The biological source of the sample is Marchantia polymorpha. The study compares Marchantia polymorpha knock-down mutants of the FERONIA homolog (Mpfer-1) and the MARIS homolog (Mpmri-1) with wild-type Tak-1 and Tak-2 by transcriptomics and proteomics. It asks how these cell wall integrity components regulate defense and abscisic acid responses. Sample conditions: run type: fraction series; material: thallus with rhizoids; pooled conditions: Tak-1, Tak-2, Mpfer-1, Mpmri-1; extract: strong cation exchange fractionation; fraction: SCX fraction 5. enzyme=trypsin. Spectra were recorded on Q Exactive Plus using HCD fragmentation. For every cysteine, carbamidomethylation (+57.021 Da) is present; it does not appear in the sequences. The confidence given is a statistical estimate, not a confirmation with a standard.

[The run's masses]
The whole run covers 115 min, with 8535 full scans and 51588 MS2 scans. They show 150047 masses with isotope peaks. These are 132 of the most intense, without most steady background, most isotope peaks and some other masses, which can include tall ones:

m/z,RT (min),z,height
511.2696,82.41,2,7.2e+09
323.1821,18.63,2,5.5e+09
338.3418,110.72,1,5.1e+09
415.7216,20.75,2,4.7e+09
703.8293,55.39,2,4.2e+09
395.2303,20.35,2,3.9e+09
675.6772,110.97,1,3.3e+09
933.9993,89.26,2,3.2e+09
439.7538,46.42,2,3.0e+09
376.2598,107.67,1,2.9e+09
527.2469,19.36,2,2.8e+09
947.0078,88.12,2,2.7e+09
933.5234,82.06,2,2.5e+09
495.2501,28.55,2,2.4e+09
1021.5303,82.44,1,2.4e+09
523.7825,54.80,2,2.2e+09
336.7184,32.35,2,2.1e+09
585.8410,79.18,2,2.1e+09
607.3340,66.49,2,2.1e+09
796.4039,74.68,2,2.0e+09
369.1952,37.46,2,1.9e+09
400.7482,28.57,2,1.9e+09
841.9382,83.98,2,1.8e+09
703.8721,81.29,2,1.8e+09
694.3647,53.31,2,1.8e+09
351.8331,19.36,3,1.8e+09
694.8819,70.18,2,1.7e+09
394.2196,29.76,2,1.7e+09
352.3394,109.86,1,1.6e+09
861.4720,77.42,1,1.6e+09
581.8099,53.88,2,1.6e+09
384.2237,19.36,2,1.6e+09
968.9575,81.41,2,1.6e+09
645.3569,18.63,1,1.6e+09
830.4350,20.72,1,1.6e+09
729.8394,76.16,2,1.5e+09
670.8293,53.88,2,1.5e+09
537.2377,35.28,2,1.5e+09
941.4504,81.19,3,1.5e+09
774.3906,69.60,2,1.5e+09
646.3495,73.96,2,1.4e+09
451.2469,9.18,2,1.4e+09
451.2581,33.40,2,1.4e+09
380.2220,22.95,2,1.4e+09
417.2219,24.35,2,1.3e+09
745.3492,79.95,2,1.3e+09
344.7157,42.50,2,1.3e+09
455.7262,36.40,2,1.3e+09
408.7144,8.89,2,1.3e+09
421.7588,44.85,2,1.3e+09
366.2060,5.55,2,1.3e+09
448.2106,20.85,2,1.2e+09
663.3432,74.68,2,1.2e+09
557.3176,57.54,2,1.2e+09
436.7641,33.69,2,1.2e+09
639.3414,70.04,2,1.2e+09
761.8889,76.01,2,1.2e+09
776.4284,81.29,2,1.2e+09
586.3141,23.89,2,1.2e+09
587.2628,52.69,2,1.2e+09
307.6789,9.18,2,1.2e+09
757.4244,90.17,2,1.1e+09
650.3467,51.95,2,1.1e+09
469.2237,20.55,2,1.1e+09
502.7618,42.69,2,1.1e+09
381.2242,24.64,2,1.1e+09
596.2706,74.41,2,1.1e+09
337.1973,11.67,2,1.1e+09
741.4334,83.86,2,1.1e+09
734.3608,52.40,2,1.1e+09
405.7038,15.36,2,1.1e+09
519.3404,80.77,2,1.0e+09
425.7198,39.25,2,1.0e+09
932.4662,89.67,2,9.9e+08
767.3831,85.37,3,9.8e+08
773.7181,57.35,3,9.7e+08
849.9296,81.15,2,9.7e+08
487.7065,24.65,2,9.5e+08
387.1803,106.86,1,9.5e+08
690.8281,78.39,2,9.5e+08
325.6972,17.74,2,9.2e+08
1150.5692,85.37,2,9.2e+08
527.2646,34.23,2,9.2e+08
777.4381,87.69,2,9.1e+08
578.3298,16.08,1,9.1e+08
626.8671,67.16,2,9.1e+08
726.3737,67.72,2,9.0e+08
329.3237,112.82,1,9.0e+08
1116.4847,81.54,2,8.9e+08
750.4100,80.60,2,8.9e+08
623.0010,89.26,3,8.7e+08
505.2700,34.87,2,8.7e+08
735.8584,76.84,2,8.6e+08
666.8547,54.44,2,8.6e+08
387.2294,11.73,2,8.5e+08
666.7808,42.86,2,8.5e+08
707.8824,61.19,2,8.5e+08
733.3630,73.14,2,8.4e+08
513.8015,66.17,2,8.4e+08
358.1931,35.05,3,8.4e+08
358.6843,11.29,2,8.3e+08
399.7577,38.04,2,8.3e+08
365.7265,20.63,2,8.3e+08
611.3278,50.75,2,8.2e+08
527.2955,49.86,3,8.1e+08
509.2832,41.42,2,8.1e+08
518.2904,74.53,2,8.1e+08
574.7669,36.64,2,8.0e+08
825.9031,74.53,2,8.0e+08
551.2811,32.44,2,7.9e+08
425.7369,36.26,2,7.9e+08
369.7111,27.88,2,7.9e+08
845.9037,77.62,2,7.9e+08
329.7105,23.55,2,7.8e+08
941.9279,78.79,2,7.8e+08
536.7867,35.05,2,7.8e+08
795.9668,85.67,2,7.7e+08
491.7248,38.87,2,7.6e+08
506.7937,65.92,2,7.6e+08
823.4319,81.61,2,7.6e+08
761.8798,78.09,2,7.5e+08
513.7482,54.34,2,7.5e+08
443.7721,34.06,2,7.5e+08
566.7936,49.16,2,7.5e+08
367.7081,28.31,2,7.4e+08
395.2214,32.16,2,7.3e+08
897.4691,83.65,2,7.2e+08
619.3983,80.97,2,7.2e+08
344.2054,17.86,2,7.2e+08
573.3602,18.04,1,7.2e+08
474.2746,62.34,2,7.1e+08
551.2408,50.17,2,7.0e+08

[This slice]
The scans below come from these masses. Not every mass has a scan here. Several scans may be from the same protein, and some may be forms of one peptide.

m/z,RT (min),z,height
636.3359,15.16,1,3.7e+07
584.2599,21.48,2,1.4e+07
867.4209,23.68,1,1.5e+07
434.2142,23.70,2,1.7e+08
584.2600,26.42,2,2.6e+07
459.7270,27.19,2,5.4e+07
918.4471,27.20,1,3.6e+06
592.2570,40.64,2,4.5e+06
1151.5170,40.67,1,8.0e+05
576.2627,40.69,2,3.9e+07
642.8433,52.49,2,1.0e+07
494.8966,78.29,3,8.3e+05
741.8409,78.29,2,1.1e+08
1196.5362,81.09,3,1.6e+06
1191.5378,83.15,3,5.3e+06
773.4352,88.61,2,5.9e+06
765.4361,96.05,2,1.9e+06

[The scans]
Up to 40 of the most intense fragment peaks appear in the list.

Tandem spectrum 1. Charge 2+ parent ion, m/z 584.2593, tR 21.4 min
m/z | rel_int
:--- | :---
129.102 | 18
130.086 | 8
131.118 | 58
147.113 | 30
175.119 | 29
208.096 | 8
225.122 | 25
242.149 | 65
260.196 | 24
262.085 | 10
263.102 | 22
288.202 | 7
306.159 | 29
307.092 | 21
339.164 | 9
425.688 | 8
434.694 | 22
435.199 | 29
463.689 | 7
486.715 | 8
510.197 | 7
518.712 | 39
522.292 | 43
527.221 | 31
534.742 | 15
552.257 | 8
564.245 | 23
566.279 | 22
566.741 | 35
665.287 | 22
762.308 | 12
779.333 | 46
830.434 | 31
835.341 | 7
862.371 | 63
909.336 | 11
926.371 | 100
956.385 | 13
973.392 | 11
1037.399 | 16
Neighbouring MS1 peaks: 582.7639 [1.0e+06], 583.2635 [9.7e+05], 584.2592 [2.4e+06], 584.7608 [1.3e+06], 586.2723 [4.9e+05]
Assigned peaks: 926.37 is y7; 242.15 is b2; 862.37 is y7-CH4SO; 779.33 is y6; 518.71 is y8-H2O^2; 175.12 is y1; 306.16 is y2; 435.20 is y3; 225.12 is b2-NH3; 564.25 is y4; 665.29 is y5; 1037.40 is y8-NH3; 762.31 is y6-NH3; 909.34 is y7-NH3; 262.09 is int M(+15.99)N; 552.26 is p-CH4SO^2; 463.69 is y7^2
Candidates, best first:
1. LQM(+15.99)NTEEMR (prob. 0.99)
From: Uncharacterized protein (AXG93_2587s1150, A0A176WQK5)

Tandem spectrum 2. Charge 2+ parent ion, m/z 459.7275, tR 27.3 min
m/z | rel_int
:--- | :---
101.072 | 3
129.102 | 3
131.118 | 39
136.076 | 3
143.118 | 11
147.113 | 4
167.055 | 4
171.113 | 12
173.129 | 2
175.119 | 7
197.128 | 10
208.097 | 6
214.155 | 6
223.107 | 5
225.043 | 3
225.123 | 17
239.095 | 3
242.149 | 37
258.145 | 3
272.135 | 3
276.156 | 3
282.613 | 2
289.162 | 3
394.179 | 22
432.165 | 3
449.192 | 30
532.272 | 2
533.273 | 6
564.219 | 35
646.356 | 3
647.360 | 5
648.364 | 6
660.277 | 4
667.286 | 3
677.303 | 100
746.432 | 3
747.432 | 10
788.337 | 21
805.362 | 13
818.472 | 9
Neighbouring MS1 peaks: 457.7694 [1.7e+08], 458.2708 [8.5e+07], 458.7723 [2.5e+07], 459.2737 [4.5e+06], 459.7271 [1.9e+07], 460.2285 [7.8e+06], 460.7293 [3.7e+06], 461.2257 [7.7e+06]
Assigned peaks: 677.30 is y5; 242.15 is b2; 564.22 is y4; 449.19 is y3; 394.18 is y6-H2O^2; 788.34 is y6-NH3; 225.12 is b2-NH3; 805.36 is y6; 175.12 is y1; 214.16 is a2; 660.28 is y5-NH3; 432.17 is y3-NH3; 272.14 is y2-NH3; 101.07 is imm Q; 289.16 is y2; 282.61 is y4^2
Candidates, best first:
1. LQIDCNR (prob. 0.99)
From: Uncharacterized protein (AXG93_2587s1150, A0A176WQK5)

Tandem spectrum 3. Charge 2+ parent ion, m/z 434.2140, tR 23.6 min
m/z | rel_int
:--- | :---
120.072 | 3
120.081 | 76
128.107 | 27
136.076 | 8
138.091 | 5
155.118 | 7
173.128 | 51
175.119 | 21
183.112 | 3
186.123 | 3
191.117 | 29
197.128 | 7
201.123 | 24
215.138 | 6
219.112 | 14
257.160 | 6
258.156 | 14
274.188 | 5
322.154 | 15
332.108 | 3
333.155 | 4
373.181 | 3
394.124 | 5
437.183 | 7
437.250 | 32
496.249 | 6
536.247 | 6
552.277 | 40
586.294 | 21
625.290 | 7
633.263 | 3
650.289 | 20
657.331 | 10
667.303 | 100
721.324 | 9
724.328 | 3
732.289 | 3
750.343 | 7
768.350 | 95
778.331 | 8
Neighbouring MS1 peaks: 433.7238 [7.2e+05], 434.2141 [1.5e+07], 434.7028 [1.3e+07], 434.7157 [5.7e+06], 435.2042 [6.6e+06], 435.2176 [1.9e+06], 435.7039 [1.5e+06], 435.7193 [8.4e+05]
Assigned peaks: 667.30 is y5; 768.35 is y6; 173.13 is a2; 552.28 is y4; 437.25 is y3; 201.12 is b2; 175.12 is y1; 136.08 is imm Y; 750.34 is y6-H2O; 257.16 is y2-NH3; 274.19 is y2; 394.12 is int DDY; 332.11 is int TDD; 183.11 is b2-H2O
Candidates, best first:
1. VTDDYVR (prob. 0.99)
From: Uncharacterized protein (AXG93_2587s1150, A0A176WQK5)
Probable co-eluting peptide: FANVDM(+15.99)R [z=2] - 219.11 is b2; 322.15 is y2; 333.16 is b3; 437.18 is y3; 536.25 is y4; 650.29 is y5; 721.32 is y6

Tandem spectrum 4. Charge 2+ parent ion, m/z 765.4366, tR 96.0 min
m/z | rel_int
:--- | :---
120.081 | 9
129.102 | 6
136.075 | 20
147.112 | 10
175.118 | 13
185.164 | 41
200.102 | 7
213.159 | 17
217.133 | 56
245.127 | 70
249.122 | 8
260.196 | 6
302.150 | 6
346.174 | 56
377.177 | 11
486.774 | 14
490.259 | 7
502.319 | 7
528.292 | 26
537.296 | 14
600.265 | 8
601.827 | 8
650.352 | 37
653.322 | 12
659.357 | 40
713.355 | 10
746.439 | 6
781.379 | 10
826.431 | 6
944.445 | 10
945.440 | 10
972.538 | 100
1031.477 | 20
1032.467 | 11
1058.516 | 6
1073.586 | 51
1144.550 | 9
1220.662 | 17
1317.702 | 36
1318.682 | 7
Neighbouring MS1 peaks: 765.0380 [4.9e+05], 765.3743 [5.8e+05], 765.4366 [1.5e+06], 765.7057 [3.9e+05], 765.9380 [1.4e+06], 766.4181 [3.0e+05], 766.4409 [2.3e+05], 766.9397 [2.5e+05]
Assigned peaks: 972.54 is y8; 245.13 is int PF; 346.17 is int PFT; 217.13 is int PF-CO; 1073.59 is y9; 185.16 is a2; 659.36 is y11^2; 650.35 is y11-H2O^2; 1317.70 is y11; 528.29 is y9-H2O^2; 1220.66 is y10; 213.16 is b2; 486.77 is y8^2; 537.30 is y9^2; 713.36 is int PEMIEI; 147.11 is y1; 120.08 is imm F; 249.12 is int FT; 601.83 is y10-H2O^2; 600.27 is int PEMIE; 502.32 is y4; 260.20 is y2; 746.44 is y6; 129.10 is y1-H2O
Candidates, best first:
1. VIPFTPEMIEILK (prob. 0.99)
From: Uncharacterized protein (AXG93_2587s1150, A0A176WQK5)
Probable co-eluting peptide: YTDESLVAAAQLSYQYISDR [z=3] - 175.12 is y1; 377.18 is y3; 490.26 is y4; 653.32 is y5; 781.38 is y6; 944.45 is y7; 1031.48 is y8; 1144.55 is y9

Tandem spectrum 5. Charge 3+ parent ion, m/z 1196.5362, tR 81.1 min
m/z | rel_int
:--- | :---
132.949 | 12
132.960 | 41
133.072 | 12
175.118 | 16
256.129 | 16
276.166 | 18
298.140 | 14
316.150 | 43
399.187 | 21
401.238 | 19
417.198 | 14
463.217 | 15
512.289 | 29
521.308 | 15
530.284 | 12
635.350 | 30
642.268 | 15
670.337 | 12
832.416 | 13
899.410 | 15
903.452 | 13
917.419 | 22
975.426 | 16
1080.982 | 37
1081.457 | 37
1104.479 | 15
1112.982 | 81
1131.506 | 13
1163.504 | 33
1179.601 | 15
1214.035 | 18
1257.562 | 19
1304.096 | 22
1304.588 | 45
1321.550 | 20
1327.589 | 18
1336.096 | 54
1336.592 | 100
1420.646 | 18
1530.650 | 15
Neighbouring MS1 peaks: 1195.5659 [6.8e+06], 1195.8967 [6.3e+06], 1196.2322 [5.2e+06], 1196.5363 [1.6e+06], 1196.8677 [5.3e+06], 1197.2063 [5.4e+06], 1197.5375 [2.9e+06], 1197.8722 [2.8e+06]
Assigned peaks: 1336.59 is y24^2 isotope; 1112.98 is y20^2; 1336.10 is y24^2; 1304.59 is y24-CH4SO^2 isotope; 316.15 is b3; 1080.98 is y20-CH4SO^2; 1163.50 is y21^2; 512.29 is y4; 917.42 is b9; 1304.10 is y24-CH4SO^2; 1321.55 is y11; 1257.56 is y11-CH4SO; 1420.65 is y12; 276.17 is y2; 1214.04 is y22^2; 1327.59 is y24-NH3^2; 256.13 is int TPG; 175.12 is y1; 975.43 is y8; 1104.48 is y20-NH3^2; 463.22 is int AEYV; 899.41 is b9-H2O; 298.14 is b3-H2O; 417.20 is int SDLT; 1131.51 is y21-CH4SO^2; 670.34 is b7-H2O; 530.28 is b5
Candidates, best first:
1. LSDLTGTDNPFTTPGSAEAEYVAM(+15.99)QNSM(+15.99)DHVTR (prob. 0.85)
2. something else (prob. 0.15)
From: Uncharacterized protein (AXG93_2587s1150, A0A176WQK5)

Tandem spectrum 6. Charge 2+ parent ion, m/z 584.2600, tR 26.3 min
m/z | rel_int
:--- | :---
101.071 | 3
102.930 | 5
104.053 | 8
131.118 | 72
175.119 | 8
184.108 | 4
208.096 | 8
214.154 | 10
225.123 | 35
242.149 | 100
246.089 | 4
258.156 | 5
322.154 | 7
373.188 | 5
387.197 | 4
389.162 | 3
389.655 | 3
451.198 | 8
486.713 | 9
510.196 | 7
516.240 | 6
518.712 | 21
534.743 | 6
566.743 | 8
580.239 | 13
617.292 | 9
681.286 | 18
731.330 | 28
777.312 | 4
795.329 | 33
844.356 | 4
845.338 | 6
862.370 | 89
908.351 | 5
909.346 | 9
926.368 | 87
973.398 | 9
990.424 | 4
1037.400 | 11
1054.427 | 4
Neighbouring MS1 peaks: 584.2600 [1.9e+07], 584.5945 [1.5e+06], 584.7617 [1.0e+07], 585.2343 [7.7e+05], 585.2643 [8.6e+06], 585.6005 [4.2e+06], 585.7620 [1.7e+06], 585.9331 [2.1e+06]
Same precursor as scan 1, but 5 min later. A modification may sit on another residue here, which would move the fragments between the two sites. Shared peaks include that scan's b2, y1 and y7.
Assigned peaks: 242.15 is b2; 862.37 is y7-CH4SO; 926.37 is y7; 225.12 is b2-NH3; 795.33 is y6; 731.33 is y6-CH4SO; 518.71 is y8-H2O^2; 681.29 is y5; 580.24 is y4; 1037.40 is y8-NH3; 214.15 is a2; 617.29 is y5-CH4SO; 909.35 is y7-NH3; 451.20 is y3; 104.05 is imm M; 175.12 is y1; 322.15 is y2; 516.24 is y4-CH4SO; 908.35 is y7-H2O; 373.19 is b3; 258.16 is y2-CH4SO; 1054.43 is y8; 990.42 is y8-CH4SO; 777.31 is y6-H2O; 387.20 is y3-CH4SO; 246.09 is int MN; 389.16 is y6-H2O^2; 389.66 is y6-NH3^2; 101.07 is imm Q
Candidates, best first:
1. LQMNTEEM(+15.99)R (prob. 0.99)
From: Uncharacterized protein (AXG93_2587s1150, A0A176WQK5)

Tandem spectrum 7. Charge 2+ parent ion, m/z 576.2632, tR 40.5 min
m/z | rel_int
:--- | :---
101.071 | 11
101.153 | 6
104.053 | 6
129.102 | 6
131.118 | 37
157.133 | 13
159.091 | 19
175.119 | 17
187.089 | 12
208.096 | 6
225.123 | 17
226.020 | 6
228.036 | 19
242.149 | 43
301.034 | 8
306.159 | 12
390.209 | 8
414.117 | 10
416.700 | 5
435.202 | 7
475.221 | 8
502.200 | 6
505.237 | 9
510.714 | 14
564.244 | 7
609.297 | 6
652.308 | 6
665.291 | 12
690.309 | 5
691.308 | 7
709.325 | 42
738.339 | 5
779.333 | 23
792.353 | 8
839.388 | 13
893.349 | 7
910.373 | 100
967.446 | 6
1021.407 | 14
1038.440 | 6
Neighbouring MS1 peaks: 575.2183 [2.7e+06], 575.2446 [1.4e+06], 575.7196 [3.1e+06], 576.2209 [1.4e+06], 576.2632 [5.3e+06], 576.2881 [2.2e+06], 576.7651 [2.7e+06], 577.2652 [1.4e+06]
Against scan 1, this peptide measures about 15.99 Da lighter. Recurring here: that scan's b2, y1, y2, y3, y4, y5 and y6. Moved by the same mass: scan 1's y7 to 910.37.
Assigned peaks: 910.37 is y7; 242.15 is b2; 779.33 is y6; 225.12 is b2-NH3; 175.12 is y1; 510.71 is y8-H2O^2; 1021.41 is y8-NH3; 665.29 is y5; 306.16 is y2; 101.07 is imm Q; 564.24 is y4; 893.35 is y7-NH3; 435.20 is y3; 104.05 is imm M; 1038.44 is y8
Candidates, best first:
1. LQMNTEEMR (prob. 0.99)
From: Uncharacterized protein (AXG93_2587s1150, A0A176WQK5)

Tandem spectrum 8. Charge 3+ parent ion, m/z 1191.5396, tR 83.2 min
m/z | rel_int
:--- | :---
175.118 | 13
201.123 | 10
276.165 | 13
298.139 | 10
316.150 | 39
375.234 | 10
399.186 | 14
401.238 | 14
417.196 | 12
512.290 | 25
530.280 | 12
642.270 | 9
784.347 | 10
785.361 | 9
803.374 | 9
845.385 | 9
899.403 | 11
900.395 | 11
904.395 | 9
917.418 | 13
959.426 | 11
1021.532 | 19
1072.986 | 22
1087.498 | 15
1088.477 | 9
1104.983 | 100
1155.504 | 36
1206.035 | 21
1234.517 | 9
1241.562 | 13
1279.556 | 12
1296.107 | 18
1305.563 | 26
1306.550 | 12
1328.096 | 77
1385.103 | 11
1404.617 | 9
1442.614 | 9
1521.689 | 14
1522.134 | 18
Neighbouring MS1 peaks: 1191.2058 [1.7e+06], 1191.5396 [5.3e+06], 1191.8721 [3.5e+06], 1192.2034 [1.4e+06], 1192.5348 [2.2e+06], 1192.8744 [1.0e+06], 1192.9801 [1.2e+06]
Assigned peaks: 1104.98 is y20^2; 1328.10 is y24^2; 316.15 is b3; 1155.50 is y21^2; 1305.56 is y11; 512.29 is y4; 1072.99 is y20-CH4SO^2; 1206.04 is y22^2; 1087.50 is y9; 917.42 is b9; 1241.56 is y11-CH4SO; 276.17 is y2; 175.12 is y1; 530.28 is b5; 417.20 is int SDLT; 1279.56 is y23^2; 900.40 is b9-NH3; 899.40 is b9-H2O; 959.43 is y8; 1385.10 is y25^2; 201.12 is b2; 298.14 is b3-H2O; 784.35 is y13^2; 375.23 is y3; 785.36 is b8-H2O; 1404.62 is y12; 1234.52 is y10; 1442.61 is y26^2; 845.39 is y7; 803.37 is b8
Candidates, best first:
1. LSDLTGTDNPFTTPGSAEAEYVAM(+15.99)QNSMDHVTR as its M+1 isotope (prob. 0.95)
From: Uncharacterized protein (AXG93_2587s1150, A0A176WQK5)

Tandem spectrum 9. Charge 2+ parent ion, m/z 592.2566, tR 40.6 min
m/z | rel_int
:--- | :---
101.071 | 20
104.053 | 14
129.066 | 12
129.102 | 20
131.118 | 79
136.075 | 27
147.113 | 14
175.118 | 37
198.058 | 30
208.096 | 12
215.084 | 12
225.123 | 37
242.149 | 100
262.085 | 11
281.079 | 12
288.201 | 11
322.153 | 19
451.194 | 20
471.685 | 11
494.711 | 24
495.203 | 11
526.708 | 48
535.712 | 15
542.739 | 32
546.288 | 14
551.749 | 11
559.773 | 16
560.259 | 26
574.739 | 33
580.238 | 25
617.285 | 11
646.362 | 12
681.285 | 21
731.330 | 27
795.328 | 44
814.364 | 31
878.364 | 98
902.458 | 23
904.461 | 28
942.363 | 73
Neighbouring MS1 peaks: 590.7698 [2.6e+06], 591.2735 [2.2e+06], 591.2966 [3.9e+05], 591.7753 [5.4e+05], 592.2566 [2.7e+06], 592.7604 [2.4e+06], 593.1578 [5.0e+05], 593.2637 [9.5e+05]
Compared with scan 6, the neutral mass is about 15.99 Da heavier. Recurring here: that scan's b2, y1, y2, y3, y4, y5 and y6. Moved by the same mass: scan 6's y7 to 942.36.
Assigned peaks: 242.15 is b2; 878.36 is y7-CH4SO; 942.36 is y7; 526.71 is y8-H2O^2; 795.33 is y6; 175.12 is y1; 225.12 is b2-NH3; 731.33 is y6-CH4SO; 560.26 is p-CH4SO^2; 580.24 is y4; 681.29 is y5; 451.19 is y3; 101.07 is imm Q; 322.15 is y2; 535.71 is y8^2; 104.05 is imm M; 617.29 is y5-CH4SO; 262.09 is int M(+15.99)N; 471.69 is y7^2
Candidates, best first:
1. LQM(+15.99)NTEEM(+15.99)R (prob. 0.99)
From: Uncharacterized protein (AXG93_2587s1150, A0A176WQK5)

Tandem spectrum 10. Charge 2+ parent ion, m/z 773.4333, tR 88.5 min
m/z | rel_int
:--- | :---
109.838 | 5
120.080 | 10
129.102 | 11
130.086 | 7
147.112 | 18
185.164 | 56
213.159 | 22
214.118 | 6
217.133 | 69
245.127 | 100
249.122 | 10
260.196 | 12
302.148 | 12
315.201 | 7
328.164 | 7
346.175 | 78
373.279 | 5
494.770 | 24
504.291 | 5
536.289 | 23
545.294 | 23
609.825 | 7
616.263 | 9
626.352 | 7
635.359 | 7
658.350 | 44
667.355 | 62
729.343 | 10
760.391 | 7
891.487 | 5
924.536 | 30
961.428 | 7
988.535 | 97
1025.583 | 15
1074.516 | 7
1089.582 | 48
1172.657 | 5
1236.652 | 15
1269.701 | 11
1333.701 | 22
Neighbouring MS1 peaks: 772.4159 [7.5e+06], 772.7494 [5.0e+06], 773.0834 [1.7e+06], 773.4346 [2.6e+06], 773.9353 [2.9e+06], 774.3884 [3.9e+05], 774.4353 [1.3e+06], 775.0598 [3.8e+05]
Relative to scan 4, this peptide measures about 15.99 Da heavier. Recurring here: scan 4's b2, y1 and y2. Shifted by that mass, divided by the ion's charge: that scan's y8 to 988.54, y8^2 to 494.77, y9 to 1089.58, y9^2 to 545.29, y10 to 1236.65.
Assigned peaks: 245.13 is int PF; 988.54 is y8; 346.18 is int PFT; 217.13 is int PF-CO; 667.36 is y11^2; 185.16 is a2; 1089.58 is y9; 658.35 is y11-H2O^2; 924.54 is y8-CH4SO; 494.77 is y8^2; 545.29 is y9^2; 536.29 is y9-H2O^2; 213.16 is b2; 1333.70 is y11; 147.11 is y1; 1025.58 is y9-CH4SO; 1236.65 is y10; 260.20 is y2; 129.10 is y1-H2O; 1269.70 is y11-CH4SO; 729.34 is int PEM(+15.99)IEI; 249.12 is int FT; 120.08 is imm F; 616.26 is int PEM(+15.99)IE; 328.16 is int PFT-H2O; 635.36 is y11-CH4SO^2; 609.83 is y10-H2O^2; 130.09 is y1-NH3; 373.28 is y3; 1172.66 is y10-CH4SO; 891.49 is y7
Candidates, best first:
1. VIPFTPEM(+15.99)IEILK (prob. 0.99)
From: Uncharacterized protein (AXG93_2587s1150, A0A176WQK5)

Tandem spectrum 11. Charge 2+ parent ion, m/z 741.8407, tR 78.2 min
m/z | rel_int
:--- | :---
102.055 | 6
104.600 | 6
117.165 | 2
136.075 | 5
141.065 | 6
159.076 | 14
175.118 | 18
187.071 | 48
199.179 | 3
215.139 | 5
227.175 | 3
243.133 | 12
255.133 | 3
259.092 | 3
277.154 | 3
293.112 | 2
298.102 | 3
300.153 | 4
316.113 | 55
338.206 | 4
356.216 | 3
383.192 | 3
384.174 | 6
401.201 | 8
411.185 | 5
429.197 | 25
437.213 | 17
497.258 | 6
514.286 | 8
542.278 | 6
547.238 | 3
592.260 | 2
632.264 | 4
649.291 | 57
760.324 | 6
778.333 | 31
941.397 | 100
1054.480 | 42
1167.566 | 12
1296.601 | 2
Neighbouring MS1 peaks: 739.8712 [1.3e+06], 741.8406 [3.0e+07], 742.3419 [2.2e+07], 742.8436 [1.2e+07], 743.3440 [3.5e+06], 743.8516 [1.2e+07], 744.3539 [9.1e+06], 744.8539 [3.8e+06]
Assigned peaks: 941.40 is y7; 649.29 is y5; 316.11 is b3; 187.07 is b2; 1054.48 is y8; 778.33 is y6; 429.20 is b4; 175.12 is y1; 437.21 is y3; 159.08 is a2; 1167.57 is y9; 243.13 is int EL; 514.29 is a5; 401.20 is a4; 542.28 is b5; 102.06 is imm E; 760.32 is y6-H2O; 136.08 is imm Y; 411.19 is b4-H2O; 215.14 is int EL-CO; 338.21 is int ELL-H2O; 632.26 is y5-NH3; 298.10 is b3-H2O; 356.22 is int ELL; 199.18 is int LL-CO; 259.09 is int EE; 227.18 is int LL; 277.15 is int LY; 1296.60 is y10; 293.11 is int YE
Candidates, best first:
1. GEELLYEPDFDR (prob. 0.99)
From: Uncharacterized protein (AXG93_2587s1150, A0A176WQK5)

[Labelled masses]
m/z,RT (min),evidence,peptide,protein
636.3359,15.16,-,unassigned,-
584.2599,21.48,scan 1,LQM(+15.99)NTEEMR,Uncharacterized protein (A0A176WQK5)
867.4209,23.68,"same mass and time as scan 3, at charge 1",VTDDYVR,Uncharacterized protein (A0A176WQK5)
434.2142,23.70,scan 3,VTDDYVR,Uncharacterized protein (A0A176WQK5)
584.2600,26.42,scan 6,LQMNTEEM(+15.99)R,Uncharacterized protein (A0A176WQK5)
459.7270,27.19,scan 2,LQIDCNR,Uncharacterized protein (A0A176WQK5)
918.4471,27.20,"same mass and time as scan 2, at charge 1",LQIDCNR,Uncharacterized protein (A0A176WQK5)
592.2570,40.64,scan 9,LQM(+15.99)NTEEM(+15.99)R,Uncharacterized protein (A0A176WQK5)
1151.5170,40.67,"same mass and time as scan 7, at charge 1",LQMNTEEMR,Uncharacterized protein (A0A176WQK5)
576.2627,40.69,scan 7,LQMNTEEMR,Uncharacterized protein (A0A176WQK5)
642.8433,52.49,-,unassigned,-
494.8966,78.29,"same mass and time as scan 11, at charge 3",GEELLYEPDFDR,Uncharacterized protein (A0A176WQK5)
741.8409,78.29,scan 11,GEELLYEPDFDR,Uncharacterized protein (A0A176WQK5)
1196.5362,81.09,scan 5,LSDLTGTDNPFTTPGSAEAEYVAM(+15.99)QNSM(+15.99)DHVTR,Uncharacterized protein (A0A176WQK5)
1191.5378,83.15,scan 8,LSDLTGTDNPFTTPGSAEAEYVAM(+15.99)QNSMDHVTR as its M+1 isotope,Uncharacterized protein (A0A176WQK5)
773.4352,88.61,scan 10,VIPFTPEM(+15.99)IEILK,Uncharacterized protein (A0A176WQK5)
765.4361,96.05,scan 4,VIPFTPEMIEILK,Uncharacterized protein (A0A176WQK5)

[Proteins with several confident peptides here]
- Scans 1, 2, 3, 4, 5, 6, 7, 8, 9, 10 and 11: 6 peptides of Uncharacterized protein (AXG93_2587s1150, A0A176WQK5). These scans cover residues 87-102, 189-200, 221-266 and 360-366 of its 453 residues.